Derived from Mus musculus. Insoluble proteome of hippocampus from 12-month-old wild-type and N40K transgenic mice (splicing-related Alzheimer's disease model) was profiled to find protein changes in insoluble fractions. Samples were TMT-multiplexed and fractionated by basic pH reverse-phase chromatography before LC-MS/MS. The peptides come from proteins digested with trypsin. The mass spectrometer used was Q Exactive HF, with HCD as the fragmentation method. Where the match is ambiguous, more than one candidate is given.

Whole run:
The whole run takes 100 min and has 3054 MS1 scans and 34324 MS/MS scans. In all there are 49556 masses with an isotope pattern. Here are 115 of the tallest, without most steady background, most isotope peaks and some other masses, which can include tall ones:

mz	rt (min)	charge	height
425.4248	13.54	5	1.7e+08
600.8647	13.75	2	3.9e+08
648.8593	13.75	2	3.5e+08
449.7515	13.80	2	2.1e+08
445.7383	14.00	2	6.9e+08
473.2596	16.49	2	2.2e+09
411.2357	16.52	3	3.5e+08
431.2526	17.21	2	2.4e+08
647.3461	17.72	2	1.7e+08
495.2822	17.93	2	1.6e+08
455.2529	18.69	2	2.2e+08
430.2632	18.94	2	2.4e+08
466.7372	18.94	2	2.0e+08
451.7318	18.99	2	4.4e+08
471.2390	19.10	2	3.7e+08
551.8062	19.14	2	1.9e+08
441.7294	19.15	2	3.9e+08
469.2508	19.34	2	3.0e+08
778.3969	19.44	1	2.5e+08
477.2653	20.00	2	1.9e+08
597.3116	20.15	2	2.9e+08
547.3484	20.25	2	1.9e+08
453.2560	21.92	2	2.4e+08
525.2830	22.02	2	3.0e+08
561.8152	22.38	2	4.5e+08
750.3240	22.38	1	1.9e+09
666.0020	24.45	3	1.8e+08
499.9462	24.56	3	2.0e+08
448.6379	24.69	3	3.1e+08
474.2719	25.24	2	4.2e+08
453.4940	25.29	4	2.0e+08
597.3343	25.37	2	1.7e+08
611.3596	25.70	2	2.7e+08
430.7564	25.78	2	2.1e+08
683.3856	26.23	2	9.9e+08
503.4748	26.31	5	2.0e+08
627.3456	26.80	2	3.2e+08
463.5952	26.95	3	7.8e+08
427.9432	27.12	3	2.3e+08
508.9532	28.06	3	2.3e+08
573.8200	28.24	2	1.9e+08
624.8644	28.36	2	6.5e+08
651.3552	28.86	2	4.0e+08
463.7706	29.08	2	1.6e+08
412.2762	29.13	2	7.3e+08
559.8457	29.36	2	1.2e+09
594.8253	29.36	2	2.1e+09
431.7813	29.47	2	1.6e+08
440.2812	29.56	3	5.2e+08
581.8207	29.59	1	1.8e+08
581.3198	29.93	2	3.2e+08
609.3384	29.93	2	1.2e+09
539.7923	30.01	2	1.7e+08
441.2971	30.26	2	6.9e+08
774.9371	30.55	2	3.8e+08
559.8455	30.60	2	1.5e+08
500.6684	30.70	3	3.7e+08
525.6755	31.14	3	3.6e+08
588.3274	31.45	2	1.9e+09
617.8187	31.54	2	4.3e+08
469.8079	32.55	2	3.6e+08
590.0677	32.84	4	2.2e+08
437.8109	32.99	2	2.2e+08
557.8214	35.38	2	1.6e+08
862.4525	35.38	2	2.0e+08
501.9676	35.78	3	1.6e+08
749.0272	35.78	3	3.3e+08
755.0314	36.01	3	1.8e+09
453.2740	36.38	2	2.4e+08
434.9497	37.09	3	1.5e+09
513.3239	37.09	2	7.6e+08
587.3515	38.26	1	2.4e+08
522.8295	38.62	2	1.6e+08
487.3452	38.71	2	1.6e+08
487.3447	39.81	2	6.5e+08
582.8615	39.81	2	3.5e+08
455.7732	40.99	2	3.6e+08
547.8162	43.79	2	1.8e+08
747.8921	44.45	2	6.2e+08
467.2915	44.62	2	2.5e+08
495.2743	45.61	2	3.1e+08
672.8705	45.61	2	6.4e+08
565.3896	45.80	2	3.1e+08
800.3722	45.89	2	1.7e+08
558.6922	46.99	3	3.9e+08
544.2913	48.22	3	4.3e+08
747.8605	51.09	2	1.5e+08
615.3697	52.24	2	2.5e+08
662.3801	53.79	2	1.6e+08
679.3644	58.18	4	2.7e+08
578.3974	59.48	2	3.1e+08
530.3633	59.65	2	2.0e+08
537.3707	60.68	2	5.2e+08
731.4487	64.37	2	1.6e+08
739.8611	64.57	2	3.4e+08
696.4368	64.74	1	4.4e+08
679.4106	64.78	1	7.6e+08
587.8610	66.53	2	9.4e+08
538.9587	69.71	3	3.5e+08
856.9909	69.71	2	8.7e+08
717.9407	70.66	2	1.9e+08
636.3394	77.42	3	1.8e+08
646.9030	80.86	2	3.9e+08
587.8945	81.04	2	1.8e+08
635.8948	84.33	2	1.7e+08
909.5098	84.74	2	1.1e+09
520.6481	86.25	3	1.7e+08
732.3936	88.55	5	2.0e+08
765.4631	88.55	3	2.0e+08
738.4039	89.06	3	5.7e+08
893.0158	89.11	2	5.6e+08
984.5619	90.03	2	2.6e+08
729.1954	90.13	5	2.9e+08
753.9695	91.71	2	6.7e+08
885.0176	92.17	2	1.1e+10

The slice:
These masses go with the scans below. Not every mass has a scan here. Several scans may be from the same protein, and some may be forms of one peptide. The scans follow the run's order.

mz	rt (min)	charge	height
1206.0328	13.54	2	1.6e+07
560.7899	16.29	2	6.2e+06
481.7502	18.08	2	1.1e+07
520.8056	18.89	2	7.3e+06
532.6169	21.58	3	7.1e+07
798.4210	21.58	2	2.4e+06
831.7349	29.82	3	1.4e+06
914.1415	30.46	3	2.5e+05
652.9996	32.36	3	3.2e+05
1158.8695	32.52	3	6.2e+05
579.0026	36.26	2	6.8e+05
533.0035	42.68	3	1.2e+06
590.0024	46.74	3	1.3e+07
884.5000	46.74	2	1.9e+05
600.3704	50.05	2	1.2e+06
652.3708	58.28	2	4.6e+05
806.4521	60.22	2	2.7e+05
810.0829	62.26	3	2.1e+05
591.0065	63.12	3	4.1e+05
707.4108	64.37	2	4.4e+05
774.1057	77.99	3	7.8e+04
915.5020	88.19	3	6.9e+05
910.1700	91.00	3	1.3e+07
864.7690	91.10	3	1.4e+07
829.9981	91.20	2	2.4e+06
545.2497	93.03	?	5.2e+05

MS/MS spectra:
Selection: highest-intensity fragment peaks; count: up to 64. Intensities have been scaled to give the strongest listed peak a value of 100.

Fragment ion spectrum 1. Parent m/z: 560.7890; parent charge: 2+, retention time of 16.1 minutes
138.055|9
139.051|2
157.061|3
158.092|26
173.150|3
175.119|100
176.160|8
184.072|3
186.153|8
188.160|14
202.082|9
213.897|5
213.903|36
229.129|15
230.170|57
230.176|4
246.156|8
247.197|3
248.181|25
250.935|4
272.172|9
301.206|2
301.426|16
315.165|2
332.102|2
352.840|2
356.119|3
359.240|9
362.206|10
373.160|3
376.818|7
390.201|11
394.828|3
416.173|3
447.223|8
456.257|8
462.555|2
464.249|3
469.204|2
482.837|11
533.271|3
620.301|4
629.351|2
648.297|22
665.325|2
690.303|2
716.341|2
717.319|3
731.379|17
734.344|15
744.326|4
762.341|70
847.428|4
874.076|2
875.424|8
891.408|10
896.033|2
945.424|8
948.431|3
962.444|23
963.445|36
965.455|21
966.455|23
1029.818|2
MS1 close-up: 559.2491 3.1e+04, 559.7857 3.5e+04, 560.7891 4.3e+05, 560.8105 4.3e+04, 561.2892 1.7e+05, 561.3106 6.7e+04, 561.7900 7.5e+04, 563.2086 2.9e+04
Labelled peaks: y1 +R at 175.119, y2 +A at 246.156, y3 +L at 359.240, y7 at 731.379, b1 +(+229.16)-C(+57.02) at 390.201, b2 +G at 447.223, b4 +NS at 648.297, b5 +N at 762.341, b6 +L at 875.424, y1-NH3 at 158.092, y2-NH3 at 229.129, y4-NH3 at 456.257, b5-H2O at 744.326, a1 at 362.206, a3 at 533.271, a4 at 620.301, a5 at 734.344, a6 at 847.428, internal-NS-H2O at 184.072, internal-NS at 202.082, internal-SNL at 315.165, intact tag at 230.170
What it could be:
* (+229.16)-C(+57.02)GNSNLAR 99%

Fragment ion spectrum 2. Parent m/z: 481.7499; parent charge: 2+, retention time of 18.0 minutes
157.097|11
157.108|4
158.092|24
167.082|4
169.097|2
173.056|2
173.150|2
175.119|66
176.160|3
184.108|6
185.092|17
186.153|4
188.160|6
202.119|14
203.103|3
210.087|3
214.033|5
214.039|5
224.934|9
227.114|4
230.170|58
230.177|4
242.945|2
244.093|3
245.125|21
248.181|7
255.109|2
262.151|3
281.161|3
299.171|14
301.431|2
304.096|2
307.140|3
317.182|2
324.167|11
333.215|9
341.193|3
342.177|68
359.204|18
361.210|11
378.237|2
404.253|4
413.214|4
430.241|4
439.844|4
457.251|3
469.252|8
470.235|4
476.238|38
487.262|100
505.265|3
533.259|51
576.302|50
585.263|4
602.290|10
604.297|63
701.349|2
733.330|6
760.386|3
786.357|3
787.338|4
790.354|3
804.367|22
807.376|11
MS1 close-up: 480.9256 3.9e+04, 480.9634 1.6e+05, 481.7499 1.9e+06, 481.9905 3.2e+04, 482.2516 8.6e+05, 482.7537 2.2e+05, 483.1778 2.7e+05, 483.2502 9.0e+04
Labelled peaks: y1 +R at 175.119, y2 +S at 262.151, y3 +P at 359.204, y4 +A at 430.241, y5 +G at 487.262, y6 +D at 602.290, b1 +(+229.16)-M at 361.210, b2 +D at 476.238, b3 +G at 533.259, b4 +A at 604.297, b5 +P at 701.349, y1-H2O at 157.108, y1-NH3 at 158.092, y2-NH3 at 245.125, y3-H2O at 341.193, y3-NH3 at 342.177, y4-NH3 at 413.214, y5-H2O at 469.252, y5-NH3 at 470.235, y6-NH3 at 585.263, a1 at 333.215, a3 at 505.265, a4 at 576.302, internal-PS-CO at 157.097, internal-PS-H2O at 167.082, internal-AP at 169.097, internal-DG at 173.056, internal-PS at 185.092, internal-DGA at 244.093, intact tag at 230.170
What it could be:
* (+229.16)-MDGAPSR 99%

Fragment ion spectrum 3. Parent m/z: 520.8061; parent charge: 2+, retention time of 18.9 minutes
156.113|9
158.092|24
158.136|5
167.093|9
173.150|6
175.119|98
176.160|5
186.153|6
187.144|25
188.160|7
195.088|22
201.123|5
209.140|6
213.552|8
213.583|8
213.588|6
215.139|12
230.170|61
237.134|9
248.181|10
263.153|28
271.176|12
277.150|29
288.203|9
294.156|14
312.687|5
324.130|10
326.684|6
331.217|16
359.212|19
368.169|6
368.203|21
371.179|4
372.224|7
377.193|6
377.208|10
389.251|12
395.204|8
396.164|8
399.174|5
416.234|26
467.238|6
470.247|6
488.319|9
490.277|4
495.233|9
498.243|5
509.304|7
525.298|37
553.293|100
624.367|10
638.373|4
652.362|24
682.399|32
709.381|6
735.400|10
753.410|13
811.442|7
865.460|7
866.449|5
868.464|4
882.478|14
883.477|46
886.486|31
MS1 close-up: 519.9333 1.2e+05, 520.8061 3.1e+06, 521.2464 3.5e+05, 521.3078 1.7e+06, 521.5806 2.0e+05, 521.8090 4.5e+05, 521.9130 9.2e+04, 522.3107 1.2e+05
Labelled peaks: y1 +R at 175.119, y2 +L at 288.203, y3 +T at 389.251, y4 +V at 488.319, y6 +GH at 682.399, b1 +(+229.16)-E at 359.212, b2 +G at 416.234, b3 +H at 553.293, b4 +V at 652.362, b4++ at 326.684, b5 +T at 753.410, b5++ at 377.208, y1-NH3 at 158.092, y2-NH3 at 271.176, y3-NH3 at 372.224, b5-H2O at 735.400, b5-H2O++ at 368.203, a1 at 331.217, a3 at 525.298, a4 at 624.367, internal-GH-CO at 167.093, internal-TL-CO at 187.144, internal-GH at 195.088, internal-VT at 201.123, internal-HV-CO at 209.140, internal-TL at 215.139, internal-HV at 237.134, internal-GHV at 294.156, internal-GHVT at 395.204, intact tag at 230.170
What it could be:
* (+229.16)-EGHVTLR 99%

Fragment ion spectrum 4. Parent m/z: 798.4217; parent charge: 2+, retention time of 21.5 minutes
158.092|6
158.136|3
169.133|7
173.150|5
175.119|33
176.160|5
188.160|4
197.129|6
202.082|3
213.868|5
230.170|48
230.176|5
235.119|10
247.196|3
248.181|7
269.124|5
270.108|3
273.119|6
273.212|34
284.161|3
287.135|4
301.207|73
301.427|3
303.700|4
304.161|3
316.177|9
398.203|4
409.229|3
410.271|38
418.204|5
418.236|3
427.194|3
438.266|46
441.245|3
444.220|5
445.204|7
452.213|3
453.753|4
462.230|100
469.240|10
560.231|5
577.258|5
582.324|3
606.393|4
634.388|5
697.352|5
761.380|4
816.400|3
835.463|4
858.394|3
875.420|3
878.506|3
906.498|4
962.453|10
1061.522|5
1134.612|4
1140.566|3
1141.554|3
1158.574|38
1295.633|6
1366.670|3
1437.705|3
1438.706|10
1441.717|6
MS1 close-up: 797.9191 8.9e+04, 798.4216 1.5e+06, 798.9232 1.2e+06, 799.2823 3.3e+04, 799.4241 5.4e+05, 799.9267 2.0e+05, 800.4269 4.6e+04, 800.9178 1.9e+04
Labelled peaks: y1 +R at 175.119, y2 +E at 304.161, y4 +GT at 462.230, y5 +D at 577.258, y7 +AI at 761.380, y8 +N at 875.420, y9 +S at 962.453, y10 +V at 1061.522, y11 +P at 1158.574, y12 +H at 1295.633, b1 +(+229.16)-A at 301.207, b2 +H at 438.266, b4 +PV at 634.388, b6 +SN at 835.463, b6++ at 418.236, b7 +A at 906.498, b7++ at 453.753, b9 +ID at 1134.612, y1-NH3 at 158.092, y2-NH3 at 287.135, y4-H2O at 444.220, y4-NH3 at 445.204, y5-NH3 at 560.231, y8-NH3 at 858.394, y11-H2O at 1140.566, y11-NH3 at 1141.554, b6-H2O++ at 409.229, a1 at 273.212, a2 at 410.271, a4 at 606.393, a7 at 878.506, internal-PV-CO at 169.133, internal-PV at 197.129, internal-SN at 202.082, internal-HP at 235.119, internal-SNA at 273.119, internal-PVS at 284.161, internal-PVSN at 398.203, internal-PVSNA at 469.240, internal-PVSNAI at 582.324, intact tag at 230.170
What it could be:
* (+229.16)-AHPVSNAIDGTER 99%

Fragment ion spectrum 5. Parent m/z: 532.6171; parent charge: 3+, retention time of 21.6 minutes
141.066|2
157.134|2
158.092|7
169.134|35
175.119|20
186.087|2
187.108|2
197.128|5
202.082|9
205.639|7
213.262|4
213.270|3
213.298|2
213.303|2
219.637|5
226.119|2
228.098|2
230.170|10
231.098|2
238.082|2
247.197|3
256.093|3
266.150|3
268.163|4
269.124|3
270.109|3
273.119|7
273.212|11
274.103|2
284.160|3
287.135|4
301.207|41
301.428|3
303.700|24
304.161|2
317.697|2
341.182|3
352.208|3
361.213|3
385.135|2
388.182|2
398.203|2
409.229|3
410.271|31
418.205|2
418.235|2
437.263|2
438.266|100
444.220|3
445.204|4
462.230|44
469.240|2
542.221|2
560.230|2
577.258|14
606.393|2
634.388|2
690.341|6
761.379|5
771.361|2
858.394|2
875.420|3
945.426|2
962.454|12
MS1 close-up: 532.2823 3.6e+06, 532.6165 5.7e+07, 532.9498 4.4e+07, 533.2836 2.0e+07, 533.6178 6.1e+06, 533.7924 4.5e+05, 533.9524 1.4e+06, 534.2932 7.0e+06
The same neutral mass as scan 4, at another charge and at about the same time. Recurring here: that scan's b6++, y1, y2, y4, y5, y7, y8 and y9.
Labelled peaks: y1 +R at 175.119, y2 +E at 304.161, y4 +GT at 462.230, y5 +D at 577.258, y6 +I at 690.341, y7 +A at 761.379, y8 +N at 875.420, y9 +S at 962.454, b1 +(+229.16)-A at 301.207, b2 +H at 438.266, b2++ at 219.637, b3++ +P at 268.163, b4 +V at 634.388, b4++ at 317.697, b5++ +S at 361.213, b6++ +N at 418.235, y1-NH3 at 158.092, y2-NH3 at 287.135, y3-NH3 at 388.182, y4-H2O at 444.220, y4-NH3 at 445.204, y5-NH3 at 560.230, y8-NH3 at 858.394, y9-NH3 at 945.426, b5-H2O++ at 352.208, b6-H2O++ at 409.229, a1 at 273.212, a2 at 410.271, a4 at 606.393, internal-PV-CO at 169.134, internal-NA at 186.087, internal-VS at 187.108, internal-PV at 197.128, internal-SN at 202.082, internal-TE at 231.098, internal-DGT-H2O at 256.093, internal-PVS-H2O at 266.150, internal-SNA at 273.119, internal-DGT at 274.103, internal-PVS at 284.160, internal-PVSN at 398.203, internal-PVSNA at 469.240, intact tag at 230.170
What it could be:
* (+229.16)-AHPVSNAIDGTER 99%

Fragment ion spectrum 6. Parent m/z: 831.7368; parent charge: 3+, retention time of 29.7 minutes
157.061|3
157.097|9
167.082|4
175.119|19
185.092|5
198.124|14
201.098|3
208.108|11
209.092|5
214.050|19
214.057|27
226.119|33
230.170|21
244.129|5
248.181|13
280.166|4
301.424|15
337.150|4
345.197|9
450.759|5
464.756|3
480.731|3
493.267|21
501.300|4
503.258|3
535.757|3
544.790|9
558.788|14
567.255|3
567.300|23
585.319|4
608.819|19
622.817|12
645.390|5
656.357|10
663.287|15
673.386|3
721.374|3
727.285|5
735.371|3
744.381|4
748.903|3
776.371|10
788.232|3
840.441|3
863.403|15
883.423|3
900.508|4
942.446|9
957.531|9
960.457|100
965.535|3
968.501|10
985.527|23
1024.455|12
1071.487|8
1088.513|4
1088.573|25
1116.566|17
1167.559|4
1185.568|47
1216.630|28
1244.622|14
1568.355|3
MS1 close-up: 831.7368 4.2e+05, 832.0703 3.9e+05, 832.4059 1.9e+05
Labelled peaks: y1 +R at 175.119, y5 at 567.255, y6 +C(+57.02) at 727.285, y9 +PSL at 1024.455, b1 +(+229.16)-D at 345.197, b2 +R at 501.300, b4 +TA at 673.386, b7++ +PSA at 464.756, b8 +G at 985.527, b8++ at 493.267, b9 +M at 1116.566, b9++ at 558.788, b10 +Q at 1244.622, b10++ at 622.817, b12++ +PQ at 735.371, y5-CH4SO at 503.258, y6-CH4SO at 663.287, y7-CH4SO at 776.371, y8-CH4SO at 863.403, y9-CH4SO at 960.457, y10-CH4SO at 1088.513, y11-CH4SO at 1185.568, b3-NH3 at 585.319, b4-NH3 at 656.357, b6-NH3 at 840.441, b8-NH3 at 968.501, a4 at 645.390, a8 at 957.531, a9 at 1088.573, a10 at 1216.630, intact tag at 230.170
What it could be:
* (+229.16)-DRTAPSAGMQPQPSLC(+57.02)SSAM(+15.99)R 99%

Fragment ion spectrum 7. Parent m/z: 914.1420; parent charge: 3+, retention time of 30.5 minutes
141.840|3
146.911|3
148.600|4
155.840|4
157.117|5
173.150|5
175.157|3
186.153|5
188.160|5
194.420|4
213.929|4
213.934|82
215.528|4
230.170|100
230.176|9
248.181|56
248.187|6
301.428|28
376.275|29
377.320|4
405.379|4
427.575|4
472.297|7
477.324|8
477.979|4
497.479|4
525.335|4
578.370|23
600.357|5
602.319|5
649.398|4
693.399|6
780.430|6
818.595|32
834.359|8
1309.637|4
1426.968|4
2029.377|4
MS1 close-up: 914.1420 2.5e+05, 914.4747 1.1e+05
Labelled peaks: y1 +K(+229.16) at 376.275, y2 +T at 477.324, y3 +T at 578.370, y4 +D at 693.399, y5 +S at 780.430, y10 at 1309.637, b2 +(+229.16)-LE at 472.297, b3 +Q at 600.357, intact tag at 230.170
What it could be:
* (+229.16)-LEQK(+229.16)EEDTSGQEQSDTTK(+229.16) 90%

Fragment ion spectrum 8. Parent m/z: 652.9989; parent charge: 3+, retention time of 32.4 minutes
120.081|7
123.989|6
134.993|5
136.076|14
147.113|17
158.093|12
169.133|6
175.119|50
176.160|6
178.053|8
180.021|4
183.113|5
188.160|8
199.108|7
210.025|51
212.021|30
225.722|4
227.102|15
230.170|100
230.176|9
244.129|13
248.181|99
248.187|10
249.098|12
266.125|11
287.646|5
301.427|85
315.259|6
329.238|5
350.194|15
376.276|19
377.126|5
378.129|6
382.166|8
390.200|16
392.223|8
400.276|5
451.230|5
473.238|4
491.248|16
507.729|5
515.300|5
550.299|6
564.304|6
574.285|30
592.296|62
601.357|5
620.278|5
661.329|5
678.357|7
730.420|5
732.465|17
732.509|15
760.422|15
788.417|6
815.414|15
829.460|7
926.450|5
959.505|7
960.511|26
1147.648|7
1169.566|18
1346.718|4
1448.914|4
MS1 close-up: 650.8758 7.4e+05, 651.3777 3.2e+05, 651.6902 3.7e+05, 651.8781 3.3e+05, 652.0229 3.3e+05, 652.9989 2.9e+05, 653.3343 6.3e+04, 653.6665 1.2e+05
Labelled peaks: y1 +R at 175.119, y3 +FE at 451.230, y4 +V at 550.299, y5 +Q at 678.357, y6 +H at 815.414, y9 +PEQ at 1169.566, b1 +(+229.16)-C(+57.02) at 390.200, b2 +T at 491.248, b3 +T at 592.296, b5 +PV at 788.417, y1-NH3 at 158.093, y5-NH3 at 661.329, y7-NH3 at 926.450, b2-H2O at 473.238, b3-H2O at 574.285, a3 at 564.304, a5 at 760.422, internal-PEQHQ at 620.278, imm F at 120.081, intact tag at 230.170
What it could be:
* (+229.16)-C(+57.02)TTPVPEQHQVFER 99%

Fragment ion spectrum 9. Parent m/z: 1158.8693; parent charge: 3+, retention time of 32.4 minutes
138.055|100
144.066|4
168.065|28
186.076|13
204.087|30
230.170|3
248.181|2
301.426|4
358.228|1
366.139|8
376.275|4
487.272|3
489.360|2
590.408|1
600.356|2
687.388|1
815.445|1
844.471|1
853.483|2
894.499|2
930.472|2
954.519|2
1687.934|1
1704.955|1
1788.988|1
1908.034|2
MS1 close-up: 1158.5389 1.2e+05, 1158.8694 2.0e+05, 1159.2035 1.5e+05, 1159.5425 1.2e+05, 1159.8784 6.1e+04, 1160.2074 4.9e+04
Labelled peaks: y1 +K(+229.16) at 376.275, y2 +L at 489.360, y3 +T at 590.408, b1 +(+229.16)-Q at 358.228, b2 +E at 487.272, b3 +L at 600.356, b4 +S at 687.388, b5 +Q at 815.445, b6 +D at 930.472, HexNAc fragment oxonium at 138.055, HexNAc fragment oxonium at 144.066, HexNAc-2H2O oxonium at 168.065, HexNAc-H2O oxonium at 186.076, HexNAc oxonium at 204.087, HexHexNAc oxonium at 366.139, Y1++ at 954.519, Y0 at 1704.955, Y1 at 1908.034, intact tag at 230.170
What it could be:
* (+229.16)-QELSQDNATLK(+229.16) carrying about 1769 Da of N-glycan of unsettled composition, taking the precursor as the M+1 isotope peak 90%

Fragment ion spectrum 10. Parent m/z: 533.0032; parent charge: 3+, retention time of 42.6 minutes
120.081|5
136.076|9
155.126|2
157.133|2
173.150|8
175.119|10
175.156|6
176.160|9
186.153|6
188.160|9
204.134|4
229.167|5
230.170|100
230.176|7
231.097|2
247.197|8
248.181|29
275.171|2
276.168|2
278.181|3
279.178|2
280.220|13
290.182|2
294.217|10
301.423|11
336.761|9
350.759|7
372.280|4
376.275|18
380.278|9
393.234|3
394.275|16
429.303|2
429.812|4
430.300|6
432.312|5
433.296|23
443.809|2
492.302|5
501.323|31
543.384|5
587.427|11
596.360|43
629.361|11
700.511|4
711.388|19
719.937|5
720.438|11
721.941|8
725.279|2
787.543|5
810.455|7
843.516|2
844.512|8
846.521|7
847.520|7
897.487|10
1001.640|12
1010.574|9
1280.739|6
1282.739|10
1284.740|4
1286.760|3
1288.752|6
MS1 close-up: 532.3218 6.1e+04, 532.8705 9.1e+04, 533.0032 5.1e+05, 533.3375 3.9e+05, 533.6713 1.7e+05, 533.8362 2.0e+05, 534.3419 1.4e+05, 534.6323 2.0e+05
Labelled peaks: y1 +K(+229.16) at 376.275, y2 +G at 433.296, y3 +Y at 596.360, y5 +DV at 810.455, y6 +S at 897.487, y7 +L at 1010.574, b1 +(+229.16)-K(+229.16) at 587.427, b1++ at 294.217, b2 +L at 700.511, b2++ at 350.759, b3 +S at 787.543, b3++ at 394.275, b5 +DV at 1001.640, b5++ at 501.323, imm Y at 136.076, intact tag at 230.170
What it could be:
* (+229.16)-K(+229.16)LSDVYGK(+229.16) 55%
* (+229.16)-K(+229.16)LSDYVGK(+229.16) 20%
The peaks leave doubt about the order of one residue pair.

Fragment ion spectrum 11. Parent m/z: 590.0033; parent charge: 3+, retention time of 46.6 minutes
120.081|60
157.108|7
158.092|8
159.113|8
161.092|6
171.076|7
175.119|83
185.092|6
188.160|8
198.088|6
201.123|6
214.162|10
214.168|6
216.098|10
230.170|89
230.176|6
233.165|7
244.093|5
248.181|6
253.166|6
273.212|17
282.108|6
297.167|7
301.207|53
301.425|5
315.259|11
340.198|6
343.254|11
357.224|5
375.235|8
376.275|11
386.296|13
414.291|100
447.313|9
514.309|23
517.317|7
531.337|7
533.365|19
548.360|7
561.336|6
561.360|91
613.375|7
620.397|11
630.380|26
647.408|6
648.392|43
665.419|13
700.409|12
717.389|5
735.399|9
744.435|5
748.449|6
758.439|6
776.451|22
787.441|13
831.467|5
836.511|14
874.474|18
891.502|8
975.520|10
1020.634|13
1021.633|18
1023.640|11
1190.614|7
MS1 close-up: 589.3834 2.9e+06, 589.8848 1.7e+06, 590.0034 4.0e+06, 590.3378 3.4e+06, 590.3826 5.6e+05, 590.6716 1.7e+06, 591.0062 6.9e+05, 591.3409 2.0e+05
Labelled peaks: y1 +R at 175.119, y4 +SLR at 531.337, y8 at 891.502, b1 +(+229.16)-A at 301.207, b2 +L at 414.291, b3 +F at 561.360, b4 +S at 648.392, b5 +Q at 776.451, y1-H2O at 157.108, y1-NH3 at 158.092, y4-NH3 at 514.309, y5-NH3 at 613.375, y6-NH3 at 700.409, y7-NH3 at 787.441, y8-NH3 at 874.474, y9-NH3 at 975.520, y11-NH3 at 1190.614, b4-H2O at 630.380, b5-H2O at 758.439, a1 at 273.212, a2 at 386.296, a3 at 533.365, a4 at 620.397, internal-SQ-H2O at 198.088, internal-SL at 201.123, internal-SQ at 216.098, internal-SLR at 357.224, imm F at 120.081, intact tag at 230.170
What it could be:
* (+229.16)-ALFSQTSSSVSLRR 99%

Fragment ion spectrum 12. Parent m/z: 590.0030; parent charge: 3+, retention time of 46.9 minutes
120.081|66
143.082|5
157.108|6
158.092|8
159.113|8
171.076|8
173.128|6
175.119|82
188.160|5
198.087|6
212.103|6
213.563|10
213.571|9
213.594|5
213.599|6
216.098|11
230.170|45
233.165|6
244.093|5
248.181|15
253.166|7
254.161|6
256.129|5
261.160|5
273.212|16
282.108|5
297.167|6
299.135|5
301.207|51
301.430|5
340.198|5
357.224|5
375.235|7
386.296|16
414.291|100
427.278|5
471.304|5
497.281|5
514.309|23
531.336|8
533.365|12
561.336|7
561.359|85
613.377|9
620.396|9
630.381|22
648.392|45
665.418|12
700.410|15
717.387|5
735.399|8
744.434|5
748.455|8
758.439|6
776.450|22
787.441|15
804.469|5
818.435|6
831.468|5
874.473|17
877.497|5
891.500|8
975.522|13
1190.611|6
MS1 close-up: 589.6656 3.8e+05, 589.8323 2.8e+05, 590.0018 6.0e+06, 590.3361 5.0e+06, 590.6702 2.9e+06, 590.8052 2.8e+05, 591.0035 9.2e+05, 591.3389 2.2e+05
Same precursor as scan 11 and at about the same time. Shared peaks include that scan's b1, b2, b3, b4, b5, y1, y4 and y8.
Labelled peaks: y1 +R at 175.119, y4 +SLR at 531.336, y7 +SSV at 804.469, y8 +S at 891.500, b1 +(+229.16)-A at 301.207, b2 +L at 414.291, b3 +F at 561.359, b4 +S at 648.392, b5 +Q at 776.450, b6 +T at 877.497, y1-H2O at 157.108, y1-NH3 at 158.092, y3-NH3 at 427.278, y4-NH3 at 514.309, y5-NH3 at 613.377, y6-NH3 at 700.410, y7-NH3 at 787.441, y8-NH3 at 874.473, y9-NH3 at 975.522, y11-NH3 at 1190.611, b4-H2O at 630.381, b5-H2O at 758.439, a1 at 273.212, a2 at 386.296, a3 at 533.365, a4 at 620.396, a5 at 748.455, internal-SQ-H2O at 198.087, internal-SQ at 216.098, internal-LF-CO at 233.165, internal-LF at 261.160, internal-SLR at 357.224, imm F at 120.081, intact tag at 230.170
What it could be:
* (+229.16)-ALFSQTSSSVSLRR 99%

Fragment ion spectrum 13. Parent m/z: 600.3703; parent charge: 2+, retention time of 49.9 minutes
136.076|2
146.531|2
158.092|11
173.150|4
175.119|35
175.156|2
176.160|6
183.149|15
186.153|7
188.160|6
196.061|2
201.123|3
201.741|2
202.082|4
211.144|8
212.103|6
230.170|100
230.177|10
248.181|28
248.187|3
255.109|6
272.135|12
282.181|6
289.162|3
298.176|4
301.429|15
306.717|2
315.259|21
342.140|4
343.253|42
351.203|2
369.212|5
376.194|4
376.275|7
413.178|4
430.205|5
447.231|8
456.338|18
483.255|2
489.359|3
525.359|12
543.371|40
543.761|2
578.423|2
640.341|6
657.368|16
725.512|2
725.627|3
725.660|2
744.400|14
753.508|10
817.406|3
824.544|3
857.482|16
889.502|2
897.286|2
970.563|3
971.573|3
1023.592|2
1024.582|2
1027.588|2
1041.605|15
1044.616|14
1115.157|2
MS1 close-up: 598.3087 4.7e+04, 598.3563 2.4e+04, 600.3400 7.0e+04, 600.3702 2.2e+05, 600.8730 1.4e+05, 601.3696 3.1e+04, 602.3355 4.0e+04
Labelled peaks: y1 +R at 175.119, y2 +N at 289.162, y3 +S at 376.194, y4 +A at 447.231, y6 +PI at 657.368, y7 +S at 744.400, y8 +L at 857.482, b1 +(+229.16)-L at 343.253, b2 +L at 456.338, b3 +S at 543.371, b5 +PI at 753.508, b6 +A at 824.544, y1-NH3 at 158.092, y2-NH3 at 272.135, y4-NH3 at 430.205, y6-NH3 at 640.341, b3-H2O at 525.359, a1 at 315.259, a5 at 725.512, internal-PI-CO at 183.149, internal-LS at 201.123, internal-SN at 202.082, internal-PI at 211.144, internal-PIA at 282.181, internal-LSP at 298.176, internal-SPIA at 369.212, internal-PIASN at 483.255, intact tag at 230.170
What it could be:
* (+229.16)-LLSPIASNR 99%

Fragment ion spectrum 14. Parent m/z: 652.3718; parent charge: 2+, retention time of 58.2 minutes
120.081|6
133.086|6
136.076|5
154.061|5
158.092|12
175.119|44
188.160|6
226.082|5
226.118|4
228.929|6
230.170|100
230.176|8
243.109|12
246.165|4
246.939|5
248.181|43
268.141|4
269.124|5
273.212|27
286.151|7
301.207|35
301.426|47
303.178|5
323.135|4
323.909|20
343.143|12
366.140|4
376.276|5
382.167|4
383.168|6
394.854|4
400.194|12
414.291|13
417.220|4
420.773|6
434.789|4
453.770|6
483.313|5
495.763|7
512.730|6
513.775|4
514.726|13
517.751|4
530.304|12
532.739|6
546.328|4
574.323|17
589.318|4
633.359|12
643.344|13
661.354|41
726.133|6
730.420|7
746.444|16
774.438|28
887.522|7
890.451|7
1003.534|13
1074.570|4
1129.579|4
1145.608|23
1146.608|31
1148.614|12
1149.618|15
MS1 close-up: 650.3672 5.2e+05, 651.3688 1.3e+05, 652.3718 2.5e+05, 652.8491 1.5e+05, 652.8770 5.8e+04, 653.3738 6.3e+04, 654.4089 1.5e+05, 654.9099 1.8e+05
Labelled peaks: y1 +R at 175.119, y2 +Q at 303.178, y3 +N at 417.220, y4 +L at 530.304, y6 +SI at 730.420, y7 +C(+57.02) at 890.451, y8 +L at 1003.534, b1 +(+229.16)-A at 301.207, b2 +L at 414.291, b3 +C(+57.02) at 574.323, b4 +S at 661.354, b5 +I at 774.438, b6 +L at 887.522, y1-NH3 at 158.092, y2-NH3 at 286.151, y3-NH3 at 400.194, b4-H2O at 643.344, a1 at 273.212, a3 at 546.328, a4 at 633.359, a5 at 746.444, intact tag at 230.170
What it could be:
* (+229.16)-ALC(+57.02)SILNQR 99%

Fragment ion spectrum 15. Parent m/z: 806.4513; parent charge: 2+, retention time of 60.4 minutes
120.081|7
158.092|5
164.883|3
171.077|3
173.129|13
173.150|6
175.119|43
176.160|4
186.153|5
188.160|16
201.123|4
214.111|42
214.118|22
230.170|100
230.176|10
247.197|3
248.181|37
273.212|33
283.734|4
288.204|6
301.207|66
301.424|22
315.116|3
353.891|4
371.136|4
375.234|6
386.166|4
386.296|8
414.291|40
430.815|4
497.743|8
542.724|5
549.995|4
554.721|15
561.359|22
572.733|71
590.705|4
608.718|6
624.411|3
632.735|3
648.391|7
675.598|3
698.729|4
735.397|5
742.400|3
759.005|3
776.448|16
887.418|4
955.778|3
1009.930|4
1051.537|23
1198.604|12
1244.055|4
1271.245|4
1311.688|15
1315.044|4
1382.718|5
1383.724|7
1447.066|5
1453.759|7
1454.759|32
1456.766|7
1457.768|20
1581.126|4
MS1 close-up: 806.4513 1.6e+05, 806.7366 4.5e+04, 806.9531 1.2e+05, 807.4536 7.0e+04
Relative to scan 12, the neutral mass is about 156.10 Da lighter. The peaks in common include scan 12's b1, b2, b3, b4, b5 and y1. Shifted by that mass: scan 12's y4 to 375.234 (y3 here), y8 to 735.397 (y7 here).
Labelled peaks: y1 +R at 175.119, y2 +L at 288.204, y3 +S at 375.234, y7 at 735.397, y10 +SQT at 1051.537, y11 +F at 1198.604, y12 +L at 1311.688, b1 +(+229.16)-A at 301.207, b2 +L at 414.291, b3 +F at 561.359, b4 +S at 648.391, b5 +Q at 776.448, y1-NH3 at 158.092, a1 at 273.212, a2 at 386.296, imm F at 120.081, intact tag at 230.170
What it could be:
* (+229.16)-ALFSQTSSSVSLR 99%

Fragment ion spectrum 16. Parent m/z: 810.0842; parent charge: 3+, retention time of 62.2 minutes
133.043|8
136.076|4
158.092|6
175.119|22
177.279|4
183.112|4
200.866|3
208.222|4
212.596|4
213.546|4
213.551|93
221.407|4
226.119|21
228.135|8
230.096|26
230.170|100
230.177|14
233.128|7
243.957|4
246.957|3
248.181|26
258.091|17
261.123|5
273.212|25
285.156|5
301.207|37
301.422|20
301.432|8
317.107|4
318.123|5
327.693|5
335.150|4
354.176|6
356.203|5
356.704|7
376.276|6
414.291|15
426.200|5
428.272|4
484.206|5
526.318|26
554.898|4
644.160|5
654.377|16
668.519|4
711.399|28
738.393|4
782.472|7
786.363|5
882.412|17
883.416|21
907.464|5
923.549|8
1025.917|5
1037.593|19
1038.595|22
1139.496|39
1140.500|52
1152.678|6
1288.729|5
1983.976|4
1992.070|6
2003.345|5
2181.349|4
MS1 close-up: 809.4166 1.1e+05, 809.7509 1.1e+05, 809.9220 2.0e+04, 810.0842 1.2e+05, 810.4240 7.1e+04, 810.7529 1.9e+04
Labelled peaks: y1 +R at 175.119, y2 +C(+57.02) at 335.150, y7 at 882.412, y9 +PC(+57.02) at 1139.496, b1 +(+229.16)-A at 301.207, b3 +PQ at 526.318, b4 +Q at 654.377, b5 +G at 711.399, b7 +VL at 923.549, b8 +N at 1037.593, y1-NH3 at 158.092, y2-NH3 at 318.123, a1 at 273.212, internal-QGV at 285.156, internal-PQQ at 354.176, imm C(cam) at 133.043, imm Y at 136.076, intact tag at 230.170, y7 isotope at 883.416, b8 isotope at 1038.595, y9 isotope at 1140.500
What it could be:
* (+229.16)-APQQGVLNLHPC(+57.02)PYSSLC(+57.02)R with an M+2 precursor 99%

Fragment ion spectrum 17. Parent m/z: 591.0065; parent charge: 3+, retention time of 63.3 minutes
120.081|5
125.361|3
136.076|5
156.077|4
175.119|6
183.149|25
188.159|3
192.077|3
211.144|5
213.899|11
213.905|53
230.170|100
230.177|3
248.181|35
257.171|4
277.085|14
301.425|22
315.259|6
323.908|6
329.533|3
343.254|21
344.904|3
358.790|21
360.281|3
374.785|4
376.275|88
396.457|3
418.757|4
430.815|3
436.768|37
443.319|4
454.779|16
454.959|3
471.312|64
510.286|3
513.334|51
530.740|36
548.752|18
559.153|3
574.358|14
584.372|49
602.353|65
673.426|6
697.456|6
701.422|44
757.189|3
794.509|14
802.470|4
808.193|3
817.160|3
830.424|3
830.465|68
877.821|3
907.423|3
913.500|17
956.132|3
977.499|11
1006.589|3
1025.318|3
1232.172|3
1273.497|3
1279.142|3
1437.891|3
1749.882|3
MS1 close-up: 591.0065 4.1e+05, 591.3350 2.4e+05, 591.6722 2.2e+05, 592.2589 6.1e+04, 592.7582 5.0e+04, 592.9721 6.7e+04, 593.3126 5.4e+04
Labelled peaks: y1 +K(+229.16) at 376.275, y2 +H at 513.334, y2++ at 257.171, y3 +A at 584.372, y4 +L at 697.456, y5 +P at 794.509, b1 +(+229.16)-L at 343.254, b2 +Q at 471.312, b3 +M at 602.353, b4 +V at 701.422, b5 +E at 830.465, b6 +M(+15.99) at 977.499, y7-CH4SO at 1006.589, b6-CH4SO at 913.500, a1 at 315.259, a2 at 443.319, a3 at 574.358, a4 at 673.426, a5 at 802.470, internal-PL-CO at 183.149, internal-PL at 211.144, internal-EM(+15.99) at 277.085, intact tag at 230.170
What it could be:
* (+229.16)-LQMVEM(+15.99)PLAHK(+229.16) 99%

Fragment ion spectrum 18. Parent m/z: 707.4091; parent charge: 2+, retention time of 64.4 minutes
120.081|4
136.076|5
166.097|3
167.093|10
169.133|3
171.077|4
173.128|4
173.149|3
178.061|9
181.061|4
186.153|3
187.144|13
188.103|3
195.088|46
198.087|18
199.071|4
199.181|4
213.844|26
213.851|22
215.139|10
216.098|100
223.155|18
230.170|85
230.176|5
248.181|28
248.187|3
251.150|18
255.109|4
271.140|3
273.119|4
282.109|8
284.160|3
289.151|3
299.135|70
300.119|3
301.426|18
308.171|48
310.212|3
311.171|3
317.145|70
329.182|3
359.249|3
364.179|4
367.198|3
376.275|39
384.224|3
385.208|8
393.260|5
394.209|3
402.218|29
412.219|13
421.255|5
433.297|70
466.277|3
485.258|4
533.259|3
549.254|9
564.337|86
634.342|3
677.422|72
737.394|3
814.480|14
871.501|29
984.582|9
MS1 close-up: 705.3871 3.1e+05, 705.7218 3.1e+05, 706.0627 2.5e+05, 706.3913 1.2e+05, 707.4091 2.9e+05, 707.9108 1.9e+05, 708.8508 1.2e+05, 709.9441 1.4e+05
Labelled peaks: y1 +K(+229.16) at 376.275, y2 +G at 433.297, y3 +M at 564.337, y4 +L at 677.422, y5 +H at 814.480, y6 +G at 871.501, y7 +L at 984.582, b2 +TN at 216.098, b3 +T at 317.145, b7 at 737.394, y1-NH3 at 359.249, b2-H2O at 198.087, b2-NH3 at 199.071, b3-H2O at 299.135, b3-NH3 at 300.119, b4-H2O at 412.219, a2 at 188.103, a3 at 289.151, internal-GH-CO at 167.093, internal-TL-CO at 187.144, internal-GH at 195.088, internal-TL at 215.139, internal-HL-CO at 223.155, internal-HL at 251.150, internal-LGH at 308.171, internal-NTL-H2O at 311.171, internal-NTL at 329.182, internal-LLGH at 421.255, intact tag at 230.170
What it could be:
* TNTLLGHLMGK(+229.16) 99%

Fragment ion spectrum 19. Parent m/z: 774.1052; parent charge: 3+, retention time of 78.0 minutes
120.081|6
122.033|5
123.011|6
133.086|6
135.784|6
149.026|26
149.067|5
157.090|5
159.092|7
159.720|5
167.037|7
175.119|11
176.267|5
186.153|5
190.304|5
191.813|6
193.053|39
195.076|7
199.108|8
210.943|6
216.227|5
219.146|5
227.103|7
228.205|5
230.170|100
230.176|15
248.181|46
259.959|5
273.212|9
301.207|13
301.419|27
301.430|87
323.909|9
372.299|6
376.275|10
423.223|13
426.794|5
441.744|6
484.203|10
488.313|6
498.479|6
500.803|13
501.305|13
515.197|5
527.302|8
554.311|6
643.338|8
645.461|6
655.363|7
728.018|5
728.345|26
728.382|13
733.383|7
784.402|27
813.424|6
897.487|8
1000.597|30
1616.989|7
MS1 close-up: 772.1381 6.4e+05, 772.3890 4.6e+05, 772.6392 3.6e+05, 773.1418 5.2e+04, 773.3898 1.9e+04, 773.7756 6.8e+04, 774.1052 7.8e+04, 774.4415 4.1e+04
Labelled peaks: y1 +K(+229.16) at 376.275, y3 +IR at 645.461, y6 +PEE at 1000.597, y6++ at 500.803, b1 +(+229.16)-A at 301.207, b3 +PE at 527.302, b4 +Q at 655.363, b5 +E at 784.402, b6 +L at 897.487, a1 at 273.212, intact tag at 230.170, y6++ isotope at 501.305
What it could be:
* (+229.16)-APEQELPPLDPEEIRK(+229.16) with an M+1 precursor 99%

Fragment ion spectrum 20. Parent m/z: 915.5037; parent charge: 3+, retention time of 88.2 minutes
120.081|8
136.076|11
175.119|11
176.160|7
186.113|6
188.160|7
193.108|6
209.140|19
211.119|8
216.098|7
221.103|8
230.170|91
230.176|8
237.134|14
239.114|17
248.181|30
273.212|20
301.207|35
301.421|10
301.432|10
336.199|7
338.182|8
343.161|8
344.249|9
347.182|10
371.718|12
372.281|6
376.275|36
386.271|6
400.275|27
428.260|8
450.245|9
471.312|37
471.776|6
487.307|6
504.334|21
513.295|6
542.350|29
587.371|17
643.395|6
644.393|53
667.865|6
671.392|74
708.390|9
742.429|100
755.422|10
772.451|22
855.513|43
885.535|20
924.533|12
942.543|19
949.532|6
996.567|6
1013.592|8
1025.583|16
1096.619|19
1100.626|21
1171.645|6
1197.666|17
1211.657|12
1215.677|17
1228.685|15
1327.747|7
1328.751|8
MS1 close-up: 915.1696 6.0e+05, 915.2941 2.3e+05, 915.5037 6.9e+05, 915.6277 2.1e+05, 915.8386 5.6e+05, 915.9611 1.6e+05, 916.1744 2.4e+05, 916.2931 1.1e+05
Labelled peaks: y1 +K(+229.16) at 376.275, y2 +Q at 504.334, y4 +GM(+15.99) at 708.390, y6 +LQ at 949.532, b1 +(+229.16)-A at 301.207, b2 +V at 400.275, b3 +A at 471.312, b4 +A at 542.350, b5 +E at 671.392, b6 +A at 742.429, b7 +L at 855.513, b8 +S at 942.543, b11 +TAT at 1215.677, y2-NH3 at 487.307, y3-CH4SO at 587.371, y4-CH4SO at 644.393, y5-CH4SO at 772.451, y6-CH4SO at 885.535, y7-CH4SO at 1013.592, y8-CH4SO at 1100.626, y9-CH4SO at 1228.685, y10-CH4SO at 1327.747, b8-H2O at 924.533, b9-H2O at 1025.583, b10-H2O at 1096.619, b11-H2O at 1197.666, b12-H2O++ at 667.865, a1 at 273.212, a2 at 372.281, a5 at 643.395, internal-HV-CO at 209.140, internal-TH-CO at 211.119, internal-QS at 216.098, internal-TH-H2O at 221.103, internal-HV at 237.134, internal-TH at 239.114, internal-THV at 338.182, internal-AAEA at 343.161, intact tag at 230.170, y10-CH4SO isotope at 1328.751
What it could be:
* (+229.16)-AVAAEALSTATHVQSQLQGM(+15.99)QK(+229.16) with an M+1 precursor 98%

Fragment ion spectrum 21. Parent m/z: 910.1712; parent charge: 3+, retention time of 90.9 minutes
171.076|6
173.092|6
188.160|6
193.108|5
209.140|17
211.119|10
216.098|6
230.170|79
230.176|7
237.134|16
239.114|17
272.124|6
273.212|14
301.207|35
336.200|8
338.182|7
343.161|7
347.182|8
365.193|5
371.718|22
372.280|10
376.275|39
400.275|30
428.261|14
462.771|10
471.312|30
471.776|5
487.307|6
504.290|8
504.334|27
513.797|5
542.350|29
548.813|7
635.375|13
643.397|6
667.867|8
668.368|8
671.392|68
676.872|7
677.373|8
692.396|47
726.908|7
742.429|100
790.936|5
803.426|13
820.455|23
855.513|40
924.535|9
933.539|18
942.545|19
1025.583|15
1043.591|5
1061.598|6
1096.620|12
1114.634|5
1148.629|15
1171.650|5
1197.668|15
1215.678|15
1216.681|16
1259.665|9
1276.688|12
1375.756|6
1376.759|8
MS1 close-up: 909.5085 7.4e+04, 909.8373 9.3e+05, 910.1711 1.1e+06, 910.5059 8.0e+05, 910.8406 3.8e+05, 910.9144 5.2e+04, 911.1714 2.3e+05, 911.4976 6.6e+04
Labelled peaks: y1 +K(+229.16) at 376.275, y2 +Q at 504.334, y3 +M at 635.375, y4 +G at 692.396, y5 +Q at 820.455, y6 +L at 933.539, y7 +Q at 1061.598, y8 +S at 1148.629, y9 +Q at 1276.688, y10 +V at 1375.756, b1 +(+229.16)-A at 301.207, b2 +V at 400.275, b3 +A at 471.312, b4 +A at 542.350, b5 +E at 671.392, b6 +A at 742.429, b7 +L at 855.513, b8 +S at 942.545, b9 +T at 1043.591, b10 +A at 1114.634, b11 +T at 1215.678, b12++ +H at 676.872, y2-NH3 at 487.307, y5-NH3 at 803.426, y9-NH3 at 1259.665, b8-H2O at 924.535, b9-H2O at 1025.583, b10-H2O at 1096.620, b11-H2O at 1197.668, b12-H2O++ at 667.867, a1 at 273.212, a2 at 372.280, a5 at 643.397, internal-TA at 173.092, internal-HV-CO at 209.140, internal-TH-CO at 211.119, internal-QS at 216.098, internal-HV at 237.134, internal-TH at 239.114, internal-AAE at 272.124, internal-THV at 338.182, internal-AAEA at 343.161, internal-HVQ at 365.193, intact tag at 230.170, b12-H2O++ isotope at 668.368, b12++ isotope at 677.373, b11 isotope at 1216.681, y10 isotope at 1376.759
What it could be:
* (+229.16)-AVAAEALSTATHVQSQLQGMQK(+229.16) with an M+1 precursor 99%

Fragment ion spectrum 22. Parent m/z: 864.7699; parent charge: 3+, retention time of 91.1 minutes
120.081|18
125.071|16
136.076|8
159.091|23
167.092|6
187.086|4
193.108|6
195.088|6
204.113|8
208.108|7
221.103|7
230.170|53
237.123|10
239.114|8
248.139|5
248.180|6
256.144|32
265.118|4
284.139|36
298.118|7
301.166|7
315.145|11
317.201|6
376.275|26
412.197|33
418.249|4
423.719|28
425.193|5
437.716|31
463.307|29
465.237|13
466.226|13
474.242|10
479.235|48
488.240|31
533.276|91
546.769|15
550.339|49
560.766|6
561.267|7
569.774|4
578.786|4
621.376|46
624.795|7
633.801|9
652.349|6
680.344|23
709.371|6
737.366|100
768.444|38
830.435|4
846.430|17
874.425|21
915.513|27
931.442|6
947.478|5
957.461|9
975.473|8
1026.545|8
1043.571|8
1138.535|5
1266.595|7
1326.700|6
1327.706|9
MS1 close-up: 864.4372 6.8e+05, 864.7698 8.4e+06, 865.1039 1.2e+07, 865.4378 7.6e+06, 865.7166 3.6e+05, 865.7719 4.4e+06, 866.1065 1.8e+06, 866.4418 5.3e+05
Labelled peaks: y1 +K(+229.16) at 376.275, y2 +S at 463.307, y3 +S at 550.339, y4 +A at 621.376, y5 +F at 768.444, y6 +F at 915.513, y7 +Q at 1043.571, y9 +PW at 1326.700, b1 +(+229.16)-S at 317.201, b2 +T at 418.249, b3 +D at 533.276, b4 +F at 680.344, b5 +G at 737.366, b6 +H at 874.425, b6++ at 437.716, b7 +T at 975.473, b7++ at 488.240, b8 +Y at 1138.535, b8++ at 569.774, b9 +Q at 1266.595, b9++ at 633.801, y7-NH3 at 1026.545, b7-H2O at 957.461, b7-H2O++ at 479.235, b8-H2O++ at 560.766, b9-H2O++ at 624.795, a4 at 652.349, a5 at 709.371, a6 at 846.430, a7 at 947.478, internal-GH-CO at 167.092, internal-GH at 195.088, internal-HT-H2O at 221.103, internal-TY-CO at 237.123, internal-HT at 239.114, internal-PW-CO at 256.144, internal-TY at 265.118, internal-PW at 284.139, internal-WQ at 315.145, internal-QPW at 412.197, imm F at 120.081, imm Y at 136.076, imm W at 159.091, intact tag at 230.170, b8-H2O++ isotope at 561.267, y9 isotope at 1327.706
What it could be:
* (+229.16)-STDFGHTYQPWQFFASSK(+229.16) 99%

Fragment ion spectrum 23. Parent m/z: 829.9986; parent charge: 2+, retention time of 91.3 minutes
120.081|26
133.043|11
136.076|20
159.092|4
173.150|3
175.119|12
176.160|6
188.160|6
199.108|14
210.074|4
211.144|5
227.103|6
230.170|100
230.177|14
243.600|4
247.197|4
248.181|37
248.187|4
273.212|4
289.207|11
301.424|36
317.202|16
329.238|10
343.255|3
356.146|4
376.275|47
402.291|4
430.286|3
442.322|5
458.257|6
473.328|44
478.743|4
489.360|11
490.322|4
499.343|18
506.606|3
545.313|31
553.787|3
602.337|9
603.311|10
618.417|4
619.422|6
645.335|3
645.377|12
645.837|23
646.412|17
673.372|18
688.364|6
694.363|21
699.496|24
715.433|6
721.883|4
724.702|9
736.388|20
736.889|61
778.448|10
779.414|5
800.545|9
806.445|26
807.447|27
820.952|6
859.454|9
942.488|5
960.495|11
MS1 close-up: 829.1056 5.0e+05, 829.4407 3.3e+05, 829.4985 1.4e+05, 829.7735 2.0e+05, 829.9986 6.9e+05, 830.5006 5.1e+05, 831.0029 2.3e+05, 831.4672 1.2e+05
Labelled peaks: y1 +K(+229.16) at 376.275, y2 +L at 489.360, y4 +PL at 699.496, y5 +T at 800.545, b1 +(+229.16)-S at 317.202, b2 +L at 430.286, b3 +D at 545.313, b4 +G at 602.337, b5 +A at 673.372, b6 +W at 859.454, b7 +T at 960.495, b7-H2O at 942.488, a1 at 289.207, a2 at 402.291, a5 at 645.377, imm W at 159.092, intact tag at 230.170
What it could be:
* (+229.16)-SLDGAWTPLLK(+229.16) 99%

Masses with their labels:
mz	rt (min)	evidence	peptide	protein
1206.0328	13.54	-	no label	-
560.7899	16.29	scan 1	(+229.16)-C(+57.02)GNSNLAR	Lama5
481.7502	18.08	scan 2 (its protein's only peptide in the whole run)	(+229.16)-MDGAPSR	Ptbp2 (rests on one peptide)
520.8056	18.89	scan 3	(+229.16)-EGHVTLR	Lama5
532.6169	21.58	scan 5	(+229.16)-AHPVSNAIDGTER	Lama5
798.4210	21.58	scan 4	(+229.16)-AHPVSNAIDGTER	Lama5
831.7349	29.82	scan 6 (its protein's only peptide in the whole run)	(+229.16)-DRTAPSAGMQPQPSLC(+57.02)SSAM(+15.99)R	Camk2g (rests on one peptide)
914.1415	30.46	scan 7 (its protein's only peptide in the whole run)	(+229.16)-LEQK(+229.16)EEDTSGQEQSDTTK(+229.16)	Rabl2 (rests on one peptide)
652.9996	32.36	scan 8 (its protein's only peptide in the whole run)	(+229.16)-C(+57.02)TTPVPEQHQVFER	Tatdn2 (rests on one peptide)
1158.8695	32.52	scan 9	(+229.16)-QELSQDNATLK(+229.16), glycosylated (about 1769 Da of glycan, composition uncertain), taking the precursor as the M+1 isotope peak	Lama5
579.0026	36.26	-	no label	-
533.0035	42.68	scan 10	(+229.16)-K(+229.16)LSDVYGK(+229.16) (uncertain)	-
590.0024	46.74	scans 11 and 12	(+229.16)-ALFSQTSSSVSLRR	Lama5
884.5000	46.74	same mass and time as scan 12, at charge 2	(+229.16)-ALFSQTSSSVSLRR	Lama5
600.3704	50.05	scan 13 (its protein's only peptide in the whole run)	(+229.16)-LLSPIASNR	Raver1 (rests on one peptide)
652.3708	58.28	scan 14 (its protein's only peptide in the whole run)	(+229.16)-ALC(+57.02)SILNQR	Cep85l (rests on one peptide)
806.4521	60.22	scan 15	(+229.16)-ALFSQTSSSVSLR	Lama5
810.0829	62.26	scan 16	(+229.16)-APQQGVLNLHPC(+57.02)PYSSLC(+57.02)R with an M+2 precursor	Lama5
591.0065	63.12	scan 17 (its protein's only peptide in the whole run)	(+229.16)-LQMVEM(+15.99)PLAHK(+229.16)	Serpinh1 (rests on one peptide)
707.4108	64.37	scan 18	TNTLLGHLMGK(+229.16)	Lama5
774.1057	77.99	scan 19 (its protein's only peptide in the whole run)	(+229.16)-APEQELPPLDPEEIRK(+229.16) with an M+1 precursor	Raver1 (rests on one peptide)
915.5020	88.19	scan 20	(+229.16)-AVAAEALSTATHVQSQLQGM(+15.99)QK(+229.16) with an M+1 precursor	Lama5
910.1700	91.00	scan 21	(+229.16)-AVAAEALSTATHVQSQLQGMQK(+229.16) with an M+1 precursor	Lama5
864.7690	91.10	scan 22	(+229.16)-STDFGHTYQPWQFFASSK(+229.16)	Lama5
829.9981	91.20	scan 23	(+229.16)-SLDGAWTPLLK(+229.16)	Lama5
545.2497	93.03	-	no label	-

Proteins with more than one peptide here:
- Scans 1, 3, 4, 5, 9, 11, 12, 15, 16, 18, 20, 21, 22 and 23: 11 peptides of Laminin subunit alpha-5 (Lama5, Q61001). These scans cover residues 119-131, 180-197, 271-281, 1139-1157, 1642-1649, 1798-1811, 2419-2429, 2462-2472, 2636-2657 and 3182-3188 of its 3718 residues.
- Scans 13 and 19: 2 peptides of Ribonucleoprotein PTB-binding 1 (Raver1, Q9CW46). These scans cover residues 31-46 and 574-582 of its 748 residues.